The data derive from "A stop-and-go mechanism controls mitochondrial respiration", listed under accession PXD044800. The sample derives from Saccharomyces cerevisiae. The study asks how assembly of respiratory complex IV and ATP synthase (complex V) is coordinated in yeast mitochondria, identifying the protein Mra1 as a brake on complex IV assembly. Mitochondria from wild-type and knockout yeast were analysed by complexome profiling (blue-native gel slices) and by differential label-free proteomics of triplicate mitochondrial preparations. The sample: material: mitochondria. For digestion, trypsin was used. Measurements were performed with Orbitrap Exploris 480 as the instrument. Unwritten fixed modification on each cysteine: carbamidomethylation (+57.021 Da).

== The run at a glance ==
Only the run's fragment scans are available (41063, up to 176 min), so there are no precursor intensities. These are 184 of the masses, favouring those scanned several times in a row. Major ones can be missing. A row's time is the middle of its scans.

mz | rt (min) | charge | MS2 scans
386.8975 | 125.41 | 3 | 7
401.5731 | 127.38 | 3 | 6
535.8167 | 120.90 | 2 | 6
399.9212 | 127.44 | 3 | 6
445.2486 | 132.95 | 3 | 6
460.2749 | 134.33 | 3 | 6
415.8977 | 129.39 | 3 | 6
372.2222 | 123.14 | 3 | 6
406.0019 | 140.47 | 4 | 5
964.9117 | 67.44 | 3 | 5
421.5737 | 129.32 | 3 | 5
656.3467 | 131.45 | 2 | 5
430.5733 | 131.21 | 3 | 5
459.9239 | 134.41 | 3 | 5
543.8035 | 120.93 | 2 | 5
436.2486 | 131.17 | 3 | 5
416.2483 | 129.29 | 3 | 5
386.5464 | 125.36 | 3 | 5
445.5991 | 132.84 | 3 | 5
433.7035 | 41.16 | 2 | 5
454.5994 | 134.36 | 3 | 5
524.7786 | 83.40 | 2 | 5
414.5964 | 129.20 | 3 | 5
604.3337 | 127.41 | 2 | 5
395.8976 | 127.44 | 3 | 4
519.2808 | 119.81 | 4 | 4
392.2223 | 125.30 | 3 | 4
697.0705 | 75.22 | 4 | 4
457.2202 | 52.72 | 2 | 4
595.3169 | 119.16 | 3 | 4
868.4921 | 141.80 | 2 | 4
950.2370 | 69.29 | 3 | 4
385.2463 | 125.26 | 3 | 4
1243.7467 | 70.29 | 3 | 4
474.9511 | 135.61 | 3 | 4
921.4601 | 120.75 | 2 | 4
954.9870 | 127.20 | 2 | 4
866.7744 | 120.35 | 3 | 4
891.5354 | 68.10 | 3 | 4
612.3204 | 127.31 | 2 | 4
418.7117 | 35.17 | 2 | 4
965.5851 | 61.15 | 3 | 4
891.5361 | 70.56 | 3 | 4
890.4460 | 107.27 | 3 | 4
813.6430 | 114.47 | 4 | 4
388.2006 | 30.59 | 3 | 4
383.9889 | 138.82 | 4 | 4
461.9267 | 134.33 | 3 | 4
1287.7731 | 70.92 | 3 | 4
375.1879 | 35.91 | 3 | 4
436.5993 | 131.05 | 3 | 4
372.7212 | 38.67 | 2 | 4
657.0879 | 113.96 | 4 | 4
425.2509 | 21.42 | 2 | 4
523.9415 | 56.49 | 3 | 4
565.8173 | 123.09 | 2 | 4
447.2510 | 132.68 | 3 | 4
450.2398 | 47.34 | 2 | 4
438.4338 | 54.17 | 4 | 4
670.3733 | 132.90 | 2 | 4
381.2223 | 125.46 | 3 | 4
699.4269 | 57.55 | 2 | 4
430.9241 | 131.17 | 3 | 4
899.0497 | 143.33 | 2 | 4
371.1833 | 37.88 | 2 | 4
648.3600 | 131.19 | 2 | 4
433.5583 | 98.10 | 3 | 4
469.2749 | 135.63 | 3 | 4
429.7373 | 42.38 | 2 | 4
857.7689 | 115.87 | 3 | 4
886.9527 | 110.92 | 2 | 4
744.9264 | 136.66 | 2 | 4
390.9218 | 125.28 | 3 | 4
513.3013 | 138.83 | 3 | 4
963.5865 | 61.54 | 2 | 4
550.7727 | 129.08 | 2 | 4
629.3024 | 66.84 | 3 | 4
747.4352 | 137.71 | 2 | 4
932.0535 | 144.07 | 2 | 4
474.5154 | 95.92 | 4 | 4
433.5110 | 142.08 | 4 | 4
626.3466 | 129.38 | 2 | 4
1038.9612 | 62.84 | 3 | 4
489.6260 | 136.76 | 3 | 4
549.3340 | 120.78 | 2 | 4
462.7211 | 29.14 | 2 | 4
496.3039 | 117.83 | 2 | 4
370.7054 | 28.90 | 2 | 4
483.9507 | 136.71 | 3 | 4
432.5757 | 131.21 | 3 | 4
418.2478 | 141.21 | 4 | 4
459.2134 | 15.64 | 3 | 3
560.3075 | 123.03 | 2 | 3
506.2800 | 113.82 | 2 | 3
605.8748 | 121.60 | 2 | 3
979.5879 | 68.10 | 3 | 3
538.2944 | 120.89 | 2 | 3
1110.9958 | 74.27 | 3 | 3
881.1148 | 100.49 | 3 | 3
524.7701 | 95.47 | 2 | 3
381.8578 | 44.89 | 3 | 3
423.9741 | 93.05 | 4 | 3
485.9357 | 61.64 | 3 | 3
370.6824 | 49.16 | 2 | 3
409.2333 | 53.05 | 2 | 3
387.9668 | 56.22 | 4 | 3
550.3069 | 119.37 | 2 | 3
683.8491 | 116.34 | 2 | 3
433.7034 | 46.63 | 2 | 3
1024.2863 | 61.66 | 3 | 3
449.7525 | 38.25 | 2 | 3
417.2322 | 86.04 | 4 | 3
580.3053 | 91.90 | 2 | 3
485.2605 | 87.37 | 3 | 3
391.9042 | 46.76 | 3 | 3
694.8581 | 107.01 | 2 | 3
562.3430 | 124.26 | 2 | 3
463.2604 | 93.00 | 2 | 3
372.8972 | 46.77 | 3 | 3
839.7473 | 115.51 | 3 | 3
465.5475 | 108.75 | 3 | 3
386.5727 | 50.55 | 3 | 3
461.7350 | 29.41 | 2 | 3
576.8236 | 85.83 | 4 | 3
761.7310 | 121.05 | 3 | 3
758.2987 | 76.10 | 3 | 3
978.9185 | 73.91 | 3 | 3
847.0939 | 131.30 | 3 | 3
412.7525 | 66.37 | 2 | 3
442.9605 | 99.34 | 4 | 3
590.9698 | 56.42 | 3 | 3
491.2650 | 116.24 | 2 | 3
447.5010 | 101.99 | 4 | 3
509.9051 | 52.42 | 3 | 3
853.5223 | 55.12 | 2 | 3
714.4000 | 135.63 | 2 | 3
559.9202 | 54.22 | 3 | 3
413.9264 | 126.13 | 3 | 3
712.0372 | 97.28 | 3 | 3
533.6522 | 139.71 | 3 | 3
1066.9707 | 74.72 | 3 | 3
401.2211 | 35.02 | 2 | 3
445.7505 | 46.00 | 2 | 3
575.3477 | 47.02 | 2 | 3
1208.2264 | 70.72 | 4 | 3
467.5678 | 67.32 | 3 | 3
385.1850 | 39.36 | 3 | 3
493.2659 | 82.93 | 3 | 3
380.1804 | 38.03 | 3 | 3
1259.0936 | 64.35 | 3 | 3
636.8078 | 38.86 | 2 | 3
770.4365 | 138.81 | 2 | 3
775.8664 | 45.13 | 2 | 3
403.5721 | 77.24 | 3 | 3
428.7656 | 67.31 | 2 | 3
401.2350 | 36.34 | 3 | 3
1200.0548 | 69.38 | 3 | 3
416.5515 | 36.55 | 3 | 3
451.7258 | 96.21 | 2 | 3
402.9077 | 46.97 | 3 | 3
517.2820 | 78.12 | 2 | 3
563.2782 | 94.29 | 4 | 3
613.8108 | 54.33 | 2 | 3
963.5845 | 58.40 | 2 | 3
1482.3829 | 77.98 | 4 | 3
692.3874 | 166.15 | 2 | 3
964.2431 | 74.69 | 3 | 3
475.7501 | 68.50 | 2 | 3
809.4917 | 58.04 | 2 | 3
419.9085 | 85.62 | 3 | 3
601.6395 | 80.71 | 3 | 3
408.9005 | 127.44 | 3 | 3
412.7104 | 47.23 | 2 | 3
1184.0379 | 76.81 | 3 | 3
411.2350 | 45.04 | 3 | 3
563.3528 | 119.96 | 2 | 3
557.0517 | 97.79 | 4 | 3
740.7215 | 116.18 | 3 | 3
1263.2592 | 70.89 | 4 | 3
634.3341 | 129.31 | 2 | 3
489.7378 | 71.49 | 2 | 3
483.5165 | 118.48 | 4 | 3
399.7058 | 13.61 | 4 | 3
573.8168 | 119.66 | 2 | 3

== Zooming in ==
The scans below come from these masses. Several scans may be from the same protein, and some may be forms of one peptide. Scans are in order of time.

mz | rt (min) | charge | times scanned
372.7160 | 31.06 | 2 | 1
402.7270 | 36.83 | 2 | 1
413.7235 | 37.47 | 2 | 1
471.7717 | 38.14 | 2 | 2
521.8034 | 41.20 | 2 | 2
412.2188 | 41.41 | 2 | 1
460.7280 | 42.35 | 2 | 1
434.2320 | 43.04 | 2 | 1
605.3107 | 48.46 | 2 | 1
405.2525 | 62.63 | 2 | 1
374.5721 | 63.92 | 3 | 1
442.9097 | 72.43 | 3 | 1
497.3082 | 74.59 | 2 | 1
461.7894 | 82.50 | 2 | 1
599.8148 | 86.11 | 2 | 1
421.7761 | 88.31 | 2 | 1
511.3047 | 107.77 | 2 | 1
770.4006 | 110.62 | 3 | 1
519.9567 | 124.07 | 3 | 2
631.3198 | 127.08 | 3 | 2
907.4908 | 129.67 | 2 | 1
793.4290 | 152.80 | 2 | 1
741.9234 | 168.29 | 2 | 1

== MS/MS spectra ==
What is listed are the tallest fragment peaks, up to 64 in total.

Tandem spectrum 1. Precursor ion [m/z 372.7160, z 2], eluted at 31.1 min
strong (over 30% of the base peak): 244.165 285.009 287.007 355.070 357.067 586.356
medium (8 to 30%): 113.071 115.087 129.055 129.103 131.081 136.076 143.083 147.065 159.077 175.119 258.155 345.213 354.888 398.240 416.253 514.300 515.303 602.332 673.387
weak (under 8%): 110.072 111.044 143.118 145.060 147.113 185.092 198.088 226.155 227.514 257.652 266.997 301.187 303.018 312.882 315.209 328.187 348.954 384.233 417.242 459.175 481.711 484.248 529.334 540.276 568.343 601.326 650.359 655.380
Candidate peptides:
1. ASGIATPK	very strong, 99%
Source protein: 5-aminolevulinate synthase, mitochondrial (HEM1, P09950)
Matched peaks:
129.103	y1-H2O
131.081	a2
147.113	y1
159.077	b2
198.088	b3-H2O
226.155	y2-H2O
244.165	y2
328.187	y3-NH3
345.213	y3
398.240	y4-H2O
416.253	y4
529.334	y5
568.343	y6-H2O
586.356	y6
655.380	y7-H2O
673.387	y7

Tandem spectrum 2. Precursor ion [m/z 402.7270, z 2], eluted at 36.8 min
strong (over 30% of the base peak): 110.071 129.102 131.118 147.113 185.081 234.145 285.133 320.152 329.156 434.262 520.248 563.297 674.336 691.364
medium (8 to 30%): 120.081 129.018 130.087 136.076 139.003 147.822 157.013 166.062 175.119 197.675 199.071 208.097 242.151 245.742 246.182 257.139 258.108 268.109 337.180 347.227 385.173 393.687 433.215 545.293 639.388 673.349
Candidate peptides:
1. IQESLSK	very strong, 99%
Source protein: J domain-containing protein 1 (JID1, Q12350)
Matched peaks:
129.102	y1-H2O
130.087	y1-NH3
147.113	y1
234.145	y2
242.151	b2
337.180	y6-H2O^2
347.227	y3
434.262	y4
545.293	y5-H2O
563.297	y5
673.349	y6-H2O
674.336	y6-NH3
691.364	y6

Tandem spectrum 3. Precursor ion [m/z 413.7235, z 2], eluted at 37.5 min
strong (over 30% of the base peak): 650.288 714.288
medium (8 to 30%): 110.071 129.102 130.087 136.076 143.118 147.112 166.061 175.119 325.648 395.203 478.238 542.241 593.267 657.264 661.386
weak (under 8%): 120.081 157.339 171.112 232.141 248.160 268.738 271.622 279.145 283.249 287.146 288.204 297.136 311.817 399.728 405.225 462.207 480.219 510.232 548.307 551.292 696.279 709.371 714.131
Candidate peptides:
1. [+27.9949]-HLSNVTK	strong, 90%
Source protein: Oxaloacetate tautomerase FMP41, mitochondrial (FMP41, P53889)
Matched peaks:
110.071	Imm-H
129.102	y1-H2O
130.087	y1-NH3
147.112	y1
166.061	b1
248.160	y2
279.145	b2
462.207	b4-H2O
480.219	b4
548.307	y5
661.386	y6

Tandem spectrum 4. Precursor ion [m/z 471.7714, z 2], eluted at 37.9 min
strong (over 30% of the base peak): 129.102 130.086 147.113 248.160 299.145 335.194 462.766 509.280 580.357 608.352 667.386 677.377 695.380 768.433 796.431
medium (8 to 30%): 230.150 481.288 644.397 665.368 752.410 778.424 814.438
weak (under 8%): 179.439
Candidate peptides:
1. [+27.9949]-NRPIVSTK	strong, 90%
Source protein: Mitochondrial import inner membrane translocase subunit TIM21 (TIM21, P53220)
Matched peaks:
129.102	y1-H2O
130.086	y1-NH3
147.113	y1
230.150	y2-H2O
248.160	y2
299.145	b2
335.194	y3
462.766	precursor-H2O^2
481.288	a4
509.280	b4
580.357	a5
608.352	b5
644.397	y6
667.386	a6
677.377	b6-H2O
695.380	b6
768.433	a7
778.424	b7-H2O
796.431	b7

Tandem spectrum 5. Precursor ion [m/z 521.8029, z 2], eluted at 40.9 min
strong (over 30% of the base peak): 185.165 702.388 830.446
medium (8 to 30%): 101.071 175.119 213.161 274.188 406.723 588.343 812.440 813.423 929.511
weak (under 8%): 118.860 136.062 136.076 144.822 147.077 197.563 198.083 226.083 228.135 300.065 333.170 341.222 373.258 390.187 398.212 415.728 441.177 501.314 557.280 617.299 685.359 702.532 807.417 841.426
Candidate peptides:
1. LVQNSQVVR	very strong, 99%
Source protein: Small ribosomal subunit protein mS46 (RSM28, Q03430)
Matched peaks:
101.071	Imm-Q
175.119	y1
185.165	a2
213.161	b2
228.135	int. VQ
274.188	y2
341.222	b3
373.258	y3
406.723	y7-H2O^2
415.728	y7^2
501.314	y4
588.343	y5
685.359	y6-NH3
702.388	y6
812.440	y7-H2O
813.423	y7-NH3
830.446	y7
929.511	y8

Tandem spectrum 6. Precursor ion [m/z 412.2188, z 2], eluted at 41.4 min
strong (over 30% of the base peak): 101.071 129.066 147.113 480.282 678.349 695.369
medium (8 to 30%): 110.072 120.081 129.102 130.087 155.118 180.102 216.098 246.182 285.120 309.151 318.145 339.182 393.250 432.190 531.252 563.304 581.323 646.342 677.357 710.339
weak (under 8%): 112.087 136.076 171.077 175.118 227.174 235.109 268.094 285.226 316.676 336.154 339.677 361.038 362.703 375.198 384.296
Candidate peptides:
1. GANTSFVK	very strong, 99%
Source protein: Small ribosomal subunit protein mS46 (RSM28, Q03430)
Matched peaks:
101.071	a2
120.081	Imm-F
129.066	b2
129.102	y1-H2O
130.087	y1-NH3
147.113	y1
216.098	int. NT
235.109	int. SF
246.182	y2
318.145	int. TSF-H2O
336.154	int. TSF
339.182	y6-H2O^2
339.677	y6-NH3^2
375.198	y7-NH3^2
393.250	y3
480.282	y4
581.323	y5
677.357	y6-H2O
678.349	y6-NH3
695.369	y6

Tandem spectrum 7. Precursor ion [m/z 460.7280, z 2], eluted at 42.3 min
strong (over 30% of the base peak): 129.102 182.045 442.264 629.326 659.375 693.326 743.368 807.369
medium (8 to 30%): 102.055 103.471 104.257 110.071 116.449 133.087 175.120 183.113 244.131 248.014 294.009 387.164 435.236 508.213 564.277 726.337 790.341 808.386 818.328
Candidate peptides:
1. INEEM[+15.9949]IR	very strong, 99%
Source protein: J domain-containing protein 1 (JID1, Q12350)
Matched peaks:
102.055	Imm-E
175.120	y1
435.236	y3
564.277	y4
629.326	y5-CH4SO
693.326	y5
743.368	y6-CH4SO
790.341	y6-NH3
807.369	y6

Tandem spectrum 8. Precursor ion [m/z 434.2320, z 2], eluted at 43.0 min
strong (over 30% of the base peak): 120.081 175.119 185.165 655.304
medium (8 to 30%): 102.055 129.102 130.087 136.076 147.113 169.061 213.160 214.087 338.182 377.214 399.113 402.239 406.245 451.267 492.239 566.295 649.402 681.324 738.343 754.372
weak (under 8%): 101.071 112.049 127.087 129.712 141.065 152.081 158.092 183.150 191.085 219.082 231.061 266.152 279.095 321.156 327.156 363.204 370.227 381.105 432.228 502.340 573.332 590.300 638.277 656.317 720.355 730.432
Candidate peptides:
1. IVYDTTR	very strong, 99%
Source protein: J domain-containing protein 1 (JID1, Q12350)
Matched peaks:
136.076	Imm-Y
158.092	y1-NH3
175.119	y1
185.165	a2
213.160	b2
279.095	int. YD
377.214	y3
492.239	y4
638.277	y5-NH3
655.304	y5
754.372	y6

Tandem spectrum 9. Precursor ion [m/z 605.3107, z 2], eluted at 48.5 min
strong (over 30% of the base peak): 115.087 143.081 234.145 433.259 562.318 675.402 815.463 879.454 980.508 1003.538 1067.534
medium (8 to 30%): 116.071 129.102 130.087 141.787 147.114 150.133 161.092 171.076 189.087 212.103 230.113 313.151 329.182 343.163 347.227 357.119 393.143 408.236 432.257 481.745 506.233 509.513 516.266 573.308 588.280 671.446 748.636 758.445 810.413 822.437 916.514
Candidate peptides:
1. AASTGM[+15.9949]ISQISK	very strong, 99%
Source protein: Mitochondrial RNA-splicing protein MRS4 (MRS4, P23500)
Matched peaks:
115.087	a2
129.102	y1-H2O
130.087	y1-NH3
143.081	b2
147.114	y1
161.092	int. ST-CO
171.076	int. ST-H2O
189.087	int. ST
212.103	b3-H2O
230.113	b3
234.145	y2
313.151	b4-H2O
329.182	int. ISQ
347.227	y3
393.143	int. STGM[+15.9949]
562.318	y5
573.308	precursor-CH4SO^2
675.402	y6
815.463	y8-CH4SO
822.437	y7
879.454	y8
916.514	y9-CH4SO
980.508	y9
1003.538	y10-CH4SO
1067.534	y10

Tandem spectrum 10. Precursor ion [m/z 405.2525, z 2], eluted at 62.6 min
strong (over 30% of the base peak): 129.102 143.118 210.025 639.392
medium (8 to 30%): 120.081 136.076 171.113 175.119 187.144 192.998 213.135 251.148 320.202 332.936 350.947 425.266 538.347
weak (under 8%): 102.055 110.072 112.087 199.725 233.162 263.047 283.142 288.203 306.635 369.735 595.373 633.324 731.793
Candidate peptides:
1. AVTLHLR	very strong, 99%
Source protein: Saccharopine dehydrogenase [NAD(+), L-lysine-forming] (LYS1, P38998)
Matched peaks:
110.072	Imm-H
112.087	Imm-R-NH3
143.118	a2
171.113	b2
175.119	y1
288.203	y2
320.202	y5^2
369.735	y6^2
425.266	y3
538.347	y4
639.392	y5

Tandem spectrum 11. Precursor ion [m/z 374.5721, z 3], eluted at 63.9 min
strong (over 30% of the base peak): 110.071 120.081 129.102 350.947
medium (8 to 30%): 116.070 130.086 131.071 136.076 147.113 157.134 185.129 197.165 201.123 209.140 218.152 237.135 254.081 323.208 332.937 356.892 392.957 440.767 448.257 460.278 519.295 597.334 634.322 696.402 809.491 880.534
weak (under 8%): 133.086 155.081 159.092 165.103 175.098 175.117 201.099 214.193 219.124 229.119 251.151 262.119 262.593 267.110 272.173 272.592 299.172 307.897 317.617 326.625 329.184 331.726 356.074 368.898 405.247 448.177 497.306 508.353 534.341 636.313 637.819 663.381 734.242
Candidate peptides:
1. KIALVHLEAK	very strong, 99%
Source protein: Mitochondrial import inner membrane translocase subunit TIM21 (TIM21, P53220)
Matched peaks:
110.071	Imm-H
129.102	y1-H2O
130.086	y1-NH3
147.113	y1
201.123	y2-NH3
214.193	a2
218.152	y2
299.172	y5^2
323.208	b6-NH3^2
329.184	y3-H2O
331.726	b6^2
368.898	precursor-NH3^3
405.247	y7^2
440.767	y8^2
460.278	y4
497.306	y9^2
508.353	b5-NH3
597.334	y5
696.402	y6
809.491	y7
880.534	y8

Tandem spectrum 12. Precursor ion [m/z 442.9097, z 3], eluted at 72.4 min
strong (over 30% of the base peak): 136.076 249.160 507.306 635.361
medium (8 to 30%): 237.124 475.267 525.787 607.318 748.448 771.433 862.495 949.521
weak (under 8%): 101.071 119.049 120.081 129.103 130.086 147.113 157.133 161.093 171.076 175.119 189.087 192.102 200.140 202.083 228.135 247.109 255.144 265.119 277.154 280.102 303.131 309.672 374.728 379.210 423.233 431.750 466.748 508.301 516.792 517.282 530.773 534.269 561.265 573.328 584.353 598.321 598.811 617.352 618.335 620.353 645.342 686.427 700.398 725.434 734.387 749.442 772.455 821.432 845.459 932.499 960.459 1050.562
Candidate peptides:
1. LYTSNLQGFRK	very strong, 99%
Source protein: Mitochondrial phosphate carrier protein 2 (PIC2, P40035)
Matched peaks:
101.071	Imm-Q
120.081	Imm-F
129.103	y1-H2O
130.086	y1-NH3
136.076	Imm-Y
147.113	y1
161.093	int. TS-CO
171.076	int. TS-H2O
189.087	int. TS
200.140	int. NL-CO
202.083	int. SN
228.135	int. NL
237.124	int. YT-CO
247.109	int. YT-H2O
249.160	a2
265.119	int. YT
277.154	b2
303.131	int. TSN
309.672	y5-NH3^2
374.728	y6^2
423.233	y7-NH3^2
431.750	y7^2
466.748	y8-NH3^2
475.267	y8^2
507.306	y4
516.792	y9-H2O^2
517.282	y9-NH3^2
525.787	y9^2
561.265	b5-H2O
598.321	y10-H2O^2
598.811	y10-NH3^2
607.318	y10^2
618.335	y5-NH3
635.361	y5
748.448	y6
845.459	y7-NH3
862.495	y7
932.499	y8-NH3
949.521	y8
1050.562	y9

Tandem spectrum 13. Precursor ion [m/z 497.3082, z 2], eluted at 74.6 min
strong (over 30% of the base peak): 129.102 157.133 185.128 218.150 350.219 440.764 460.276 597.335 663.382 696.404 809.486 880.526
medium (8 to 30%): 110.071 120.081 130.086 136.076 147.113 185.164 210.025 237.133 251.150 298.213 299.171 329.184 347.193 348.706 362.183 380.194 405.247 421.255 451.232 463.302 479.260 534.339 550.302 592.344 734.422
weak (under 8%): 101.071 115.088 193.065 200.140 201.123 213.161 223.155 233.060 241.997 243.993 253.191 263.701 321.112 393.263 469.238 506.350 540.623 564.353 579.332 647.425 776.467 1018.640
Against scan 11, this peptide measures about 128.09 Da lighter. Recurring here: that scan's y4, y5, y5^2, y6, y7, y7^2, y8 and y8^2.
Candidate peptides:
1. IALVHLEAK	very strong, 99%
Source protein: Mitochondrial import inner membrane translocase subunit TIM21 (TIM21, P53220)
Matched peaks:
110.071	Imm-H
129.102	y1-H2O
130.086	y1-NH3
147.113	y1
157.133	a2
185.128	b2
185.164	int. LV-CO
200.140	y2-H2O
201.123	y2-NH3
213.161	int. LV
218.150	y2
223.155	int. HL-CO
237.133	int. VH
251.150	int. HL
298.213	b3
299.171	y5^2
329.184	y3-H2O
347.193	y3
348.706	y6^2
350.219	int. LVH
362.183	int. HLE-H2O
380.194	int. HLE
405.247	y7^2
421.255	int. ALVH
440.764	y8^2
451.232	int. HLEA
460.276	y4
463.302	int. LVHL
479.260	int. VHLE
534.339	b5
597.335	y5
647.425	b6
696.404	y6
776.467	b7
809.486	y7
880.526	y8

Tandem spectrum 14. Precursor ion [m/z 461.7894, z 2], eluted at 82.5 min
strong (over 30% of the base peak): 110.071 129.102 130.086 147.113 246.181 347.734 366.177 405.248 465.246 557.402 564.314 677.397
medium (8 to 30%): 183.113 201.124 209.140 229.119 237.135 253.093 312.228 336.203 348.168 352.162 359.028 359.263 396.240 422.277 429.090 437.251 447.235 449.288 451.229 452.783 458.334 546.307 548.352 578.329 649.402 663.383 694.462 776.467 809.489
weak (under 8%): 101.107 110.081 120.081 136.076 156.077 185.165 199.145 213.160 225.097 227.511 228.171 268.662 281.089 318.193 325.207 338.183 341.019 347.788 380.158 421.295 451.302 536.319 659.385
Candidate peptides:
1. LDHILAIK	strong, 95%
Source protein: Uncharacterized protein YDR179W-A (YDR179W-A, Q03983)
Matched peaks:
101.107	Imm-K
110.071	Imm-H
129.102	y1-H2O
130.086	y1-NH3
147.113	y1
201.124	a2
225.097	int. DH-CO
229.119	b2
253.093	int. DH
338.183	a3
347.734	y6^2
348.168	b3-H2O
366.177	b3
396.240	y7-H2O^2
405.248	y7^2
452.783	precursor-H2O^2
557.402	y5
663.383	b6
694.462	y6
776.467	b7
809.489	y7

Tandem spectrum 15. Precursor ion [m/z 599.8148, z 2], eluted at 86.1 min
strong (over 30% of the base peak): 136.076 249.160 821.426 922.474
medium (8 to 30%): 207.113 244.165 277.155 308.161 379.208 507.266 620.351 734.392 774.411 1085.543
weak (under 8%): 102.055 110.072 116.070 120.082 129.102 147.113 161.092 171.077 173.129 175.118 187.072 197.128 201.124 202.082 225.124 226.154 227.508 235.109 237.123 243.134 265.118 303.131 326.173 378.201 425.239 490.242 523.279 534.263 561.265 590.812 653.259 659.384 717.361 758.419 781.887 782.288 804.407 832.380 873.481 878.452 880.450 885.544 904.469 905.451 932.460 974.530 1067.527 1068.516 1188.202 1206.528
Relative to scan 12, the neutral mass is about 128.09 Da lighter. Shared peaks include that scan's b2. Moved by the same mass: that scan's y4 to 379.208 (y3 here), y5 to 507.266 (y4 here), y6 to 620.351 (y5 here), y7 to 734.392 (y6 here), y8 to 821.426 (y7 here).
Candidate peptides:
1. LYTSNLQGFR	very strong, 99%
Source protein: Mitochondrial phosphate carrier protein 2 (PIC2, P40035)
Matched peaks:
120.082	Imm-F
136.076	Imm-Y
175.118	y1
202.082	int. SN
237.123	int. YT-CO
249.160	a2
265.118	int. YT
277.155	b2
303.131	int. TSN
378.201	b3
379.208	y3
490.242	y4-NH3
507.266	y4
534.263	y9-H2O^2
561.265	b5-H2O
590.812	precursor-H2O^2
620.351	y5
717.361	y6-NH3
734.392	y6
821.426	y7
904.469	y8-H2O
905.451	y8-NH3
922.474	y8
1067.527	y9-H2O
1068.516	y9-NH3
1085.543	y9

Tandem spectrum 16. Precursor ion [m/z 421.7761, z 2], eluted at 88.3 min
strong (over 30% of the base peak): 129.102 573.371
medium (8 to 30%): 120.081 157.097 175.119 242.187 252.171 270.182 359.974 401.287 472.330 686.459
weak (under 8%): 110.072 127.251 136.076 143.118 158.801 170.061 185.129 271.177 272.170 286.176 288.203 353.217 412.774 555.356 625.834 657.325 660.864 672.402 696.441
Candidate peptides:
1. KIEALIR	very strong, 99%
Source protein: Prospore formation at selected spindle poles protein 1 (PFS1, P38872)
Matched peaks:
175.119	y1
242.187	b2
271.177	y2-NH3
288.203	y2
353.217	b3-H2O
401.287	y3
412.774	precursor-H2O^2
472.330	y4
555.356	b5
696.441	y6-H2O

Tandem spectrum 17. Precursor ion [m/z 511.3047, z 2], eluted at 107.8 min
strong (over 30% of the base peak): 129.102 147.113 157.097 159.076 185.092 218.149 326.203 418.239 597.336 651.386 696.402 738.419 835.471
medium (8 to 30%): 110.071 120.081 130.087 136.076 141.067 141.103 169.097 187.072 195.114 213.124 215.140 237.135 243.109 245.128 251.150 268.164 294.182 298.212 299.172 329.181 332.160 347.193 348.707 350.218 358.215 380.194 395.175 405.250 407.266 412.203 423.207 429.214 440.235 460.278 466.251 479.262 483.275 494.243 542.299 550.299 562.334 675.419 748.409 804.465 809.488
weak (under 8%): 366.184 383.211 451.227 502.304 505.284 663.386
Relative to scan 13, the neutral mass is about 27.99 Da heavier. Shared peaks include that scan's y3, y4, y5, y5^2, y6, y6^2, y7 and y7^2. Shifted by that mass: that scan's b2 to 213.124, b3 to 326.203, b5 to 562.334, b6 to 675.419, b7 to 804.465.
Candidate peptides:
1. [+27.9949]-IALVHLEAK	strong, 90%
Source protein: Mitochondrial import inner membrane translocase subunit TIM21 (TIM21, P53220)
Matched peaks:
110.071	Imm-H
129.102	y1-H2O
130.087	y1-NH3
147.113	y1
195.114	b2-H2O
213.124	b2
218.149	y2
298.212	a3
299.172	y5^2
326.203	b3
329.181	y3-H2O
347.193	y3
348.707	y6^2
350.218	int. LVH
380.194	int. HLE
405.250	y7^2
407.266	b4-H2O
451.227	int. HLEA
460.278	y4
479.262	int. VHLE
502.304	precursor-H2O^2
562.334	b5
597.336	y5
675.419	b6
696.402	y6
804.465	b7
809.488	y7

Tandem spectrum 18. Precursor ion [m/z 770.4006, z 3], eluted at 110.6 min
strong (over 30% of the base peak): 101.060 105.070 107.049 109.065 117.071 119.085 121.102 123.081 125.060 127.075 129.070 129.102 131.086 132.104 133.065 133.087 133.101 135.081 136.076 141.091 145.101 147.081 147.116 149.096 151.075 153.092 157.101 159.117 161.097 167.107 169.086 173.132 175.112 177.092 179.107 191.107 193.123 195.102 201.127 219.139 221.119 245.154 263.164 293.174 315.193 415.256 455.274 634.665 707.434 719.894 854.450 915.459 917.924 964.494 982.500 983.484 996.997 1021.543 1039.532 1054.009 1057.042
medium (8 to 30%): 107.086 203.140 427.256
Candidate peptides: no peptide assigned

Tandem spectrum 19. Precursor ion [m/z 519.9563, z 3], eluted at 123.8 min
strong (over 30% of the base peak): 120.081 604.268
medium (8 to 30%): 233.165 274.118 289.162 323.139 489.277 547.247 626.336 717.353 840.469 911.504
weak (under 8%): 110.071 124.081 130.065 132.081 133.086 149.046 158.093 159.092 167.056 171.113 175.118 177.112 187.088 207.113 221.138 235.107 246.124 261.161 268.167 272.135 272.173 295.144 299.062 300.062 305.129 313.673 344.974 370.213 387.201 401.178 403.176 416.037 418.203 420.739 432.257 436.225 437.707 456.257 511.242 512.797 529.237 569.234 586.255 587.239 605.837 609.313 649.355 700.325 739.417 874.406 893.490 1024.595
Candidate peptides:
1. IFSWLATIHGGSIR	very strong, 99%
Source protein: Cytochrome c oxidase subunit 1 (COX1, P00401)
Matched peaks:
110.071	Imm-H
120.081	Imm-F
158.093	y1-NH3
159.092	Imm-W
175.118	y1
207.113	int. FS-CO
233.165	a2
235.107	int. FS
246.124	int. SW-CO
261.161	b2
274.118	int. SW
313.673	y6^2
370.213	y7^2
387.201	int. SWL
420.739	y8^2
432.257	y4
456.257	y9^2
489.277	y5
512.797	y10^2
605.837	y11^2
609.313	y6-NH3
626.336	y6
649.355	y12^2
739.417	y7
840.469	y8
893.490	y9-H2O
911.504	y9
1024.595	y10

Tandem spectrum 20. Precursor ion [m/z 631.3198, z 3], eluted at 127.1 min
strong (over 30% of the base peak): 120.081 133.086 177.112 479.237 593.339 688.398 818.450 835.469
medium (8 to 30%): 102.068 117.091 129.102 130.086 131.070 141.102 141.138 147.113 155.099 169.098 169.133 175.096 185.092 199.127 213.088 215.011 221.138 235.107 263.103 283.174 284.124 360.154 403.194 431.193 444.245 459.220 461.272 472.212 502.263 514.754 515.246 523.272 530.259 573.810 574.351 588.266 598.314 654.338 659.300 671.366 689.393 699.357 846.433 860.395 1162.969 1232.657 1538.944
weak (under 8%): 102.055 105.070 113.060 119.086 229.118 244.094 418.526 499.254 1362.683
Candidate peptides: no confident match

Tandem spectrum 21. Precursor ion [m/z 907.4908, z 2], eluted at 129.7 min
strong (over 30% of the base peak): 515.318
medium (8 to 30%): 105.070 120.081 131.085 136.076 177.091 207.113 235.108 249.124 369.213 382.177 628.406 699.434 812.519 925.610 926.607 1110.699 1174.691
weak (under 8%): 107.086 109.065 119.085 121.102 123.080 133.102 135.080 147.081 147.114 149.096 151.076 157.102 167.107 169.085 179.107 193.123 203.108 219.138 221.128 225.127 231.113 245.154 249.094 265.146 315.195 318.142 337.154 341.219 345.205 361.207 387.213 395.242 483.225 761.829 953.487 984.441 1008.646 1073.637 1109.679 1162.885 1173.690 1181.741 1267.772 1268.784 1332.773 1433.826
Candidate peptides:
1. AYFTSATM[+15.9949]IIAIPTGIK	very strong, 99%
Source protein: Cytochrome c oxidase subunit 1 (COX1, P00401) (or a close relative)
Matched peaks:
120.081	Imm-F
136.076	Imm-Y
147.114	y1
207.113	a2
221.128	int. FT-CO
231.113	int. FT-H2O
235.108	b2
249.124	int. FT
369.213	int. IPTG
382.177	b3
483.225	b4
515.318	y5
628.406	y6
699.434	y7
812.519	y8
925.610	y9
984.441	b9-H2O
1008.646	y10-CH4SO
1173.690	y11
1267.772	y13-CH4SO
1268.784	y13-CH4SO isotope

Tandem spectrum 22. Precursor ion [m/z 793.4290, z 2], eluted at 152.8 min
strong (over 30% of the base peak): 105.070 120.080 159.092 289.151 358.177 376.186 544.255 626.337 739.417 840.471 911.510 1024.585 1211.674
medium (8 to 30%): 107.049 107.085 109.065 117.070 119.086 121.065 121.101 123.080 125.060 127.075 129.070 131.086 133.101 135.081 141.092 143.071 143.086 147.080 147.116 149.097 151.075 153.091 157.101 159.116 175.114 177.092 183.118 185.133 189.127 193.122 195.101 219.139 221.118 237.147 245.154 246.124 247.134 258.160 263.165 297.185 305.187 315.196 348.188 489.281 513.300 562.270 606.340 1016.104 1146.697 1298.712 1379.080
Compared with scan 19, the neutral mass is about 28.00 Da heavier. The peaks in common include scan 19's y5, y6, y7, y8, y9 and y10. Shifted by that mass: that scan's b2 to 289.151.
Candidate peptides:
1. [+27.9949]-IFSWLATIHGGSIR	strong, 90%
Source protein: Cytochrome c oxidase subunit 1 (COX1, P00401)
Matched peaks:
120.080	Imm-F
159.092	Imm-W
289.151	b2
348.188	a3
358.177	b3-H2O
376.186	b3
489.281	y5
544.255	b4-H2O
562.270	b4
626.337	y6
739.417	y7
840.471	y8
911.510	y9
1024.585	y10

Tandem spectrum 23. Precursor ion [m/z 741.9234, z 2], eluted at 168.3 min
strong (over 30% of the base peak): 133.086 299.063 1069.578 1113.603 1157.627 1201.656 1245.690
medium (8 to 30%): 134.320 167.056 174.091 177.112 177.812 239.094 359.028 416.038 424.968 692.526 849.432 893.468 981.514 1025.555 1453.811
Candidate peptides: not identified

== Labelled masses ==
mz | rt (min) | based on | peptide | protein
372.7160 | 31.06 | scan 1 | ASGIATPK | HEM1
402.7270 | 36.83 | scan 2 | IQESLSK | JID1
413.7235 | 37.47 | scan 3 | [+27.9949]-HLSNVTK | FMP41
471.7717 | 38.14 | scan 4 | [+27.9949]-NRPIVSTK | TIM21
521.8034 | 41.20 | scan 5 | LVQNSQVVR | RSM28
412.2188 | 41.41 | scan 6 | GANTSFVK | RSM28
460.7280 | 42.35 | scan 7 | INEEM[+15.9949]IR | JID1
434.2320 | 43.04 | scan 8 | IVYDTTR | JID1
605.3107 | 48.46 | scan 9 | AASTGM[+15.9949]ISQISK | MRS4
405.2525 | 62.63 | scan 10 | AVTLHLR | LYS1
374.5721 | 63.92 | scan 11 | KIALVHLEAK | TIM21
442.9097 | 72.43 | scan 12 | LYTSNLQGFRK | PIC2
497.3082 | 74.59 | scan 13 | IALVHLEAK | TIM21
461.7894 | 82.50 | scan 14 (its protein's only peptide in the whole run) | LDHILAIK | YDR179W-A (rests on one peptide)
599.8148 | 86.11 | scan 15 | LYTSNLQGFR | PIC2
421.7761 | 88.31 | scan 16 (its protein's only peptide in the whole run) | KIEALIR | PFS1 (rests on one peptide)
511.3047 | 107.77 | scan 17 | [+27.9949]-IALVHLEAK | TIM21
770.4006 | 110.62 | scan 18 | unknown | -
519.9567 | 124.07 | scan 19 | IFSWLATIHGGSIR | COX1
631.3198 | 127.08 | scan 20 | unknown | -
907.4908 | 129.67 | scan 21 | AYFTSATM[+15.9949]IIAIPTGIK | COX1 (or a close relative)
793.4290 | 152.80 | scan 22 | [+27.9949]-IFSWLATIHGGSIR | COX1
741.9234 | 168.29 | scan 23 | unknown | -

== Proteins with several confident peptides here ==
- Scans 2, 7 and 8: 3 peptides of J domain-containing protein 1 (JID1, Q12350). These scans cover residues 144-150, 230-236 and 289-295 of its 301 residues.
- Scans 4, 11, 13 and 17: 3 peptides of Mitochondrial import inner membrane translocase subunit TIM21 (TIM21, P53220). These scans cover residues 153-160 and 181-190 of its 239 residues.
- Scans 5 and 6: 2 peptides of Small ribosomal subunit protein mS46 (RSM28, Q03430). These scans cover residues 103-110 and 322-330 of its 361 residues.
- Scans 12 and 15: 2 peptides of Mitochondrial phosphate carrier protein 2 (PIC2, P40035). These scans cover residues 52-62 of its 300 residues.
- Scans 19, 21 and 22: 2 peptides of Cytochrome c oxidase subunit 1 (COX1, P00401). These scans cover residues 303-333 of its 534 residues. 1 of the peptides could also come from a close relative.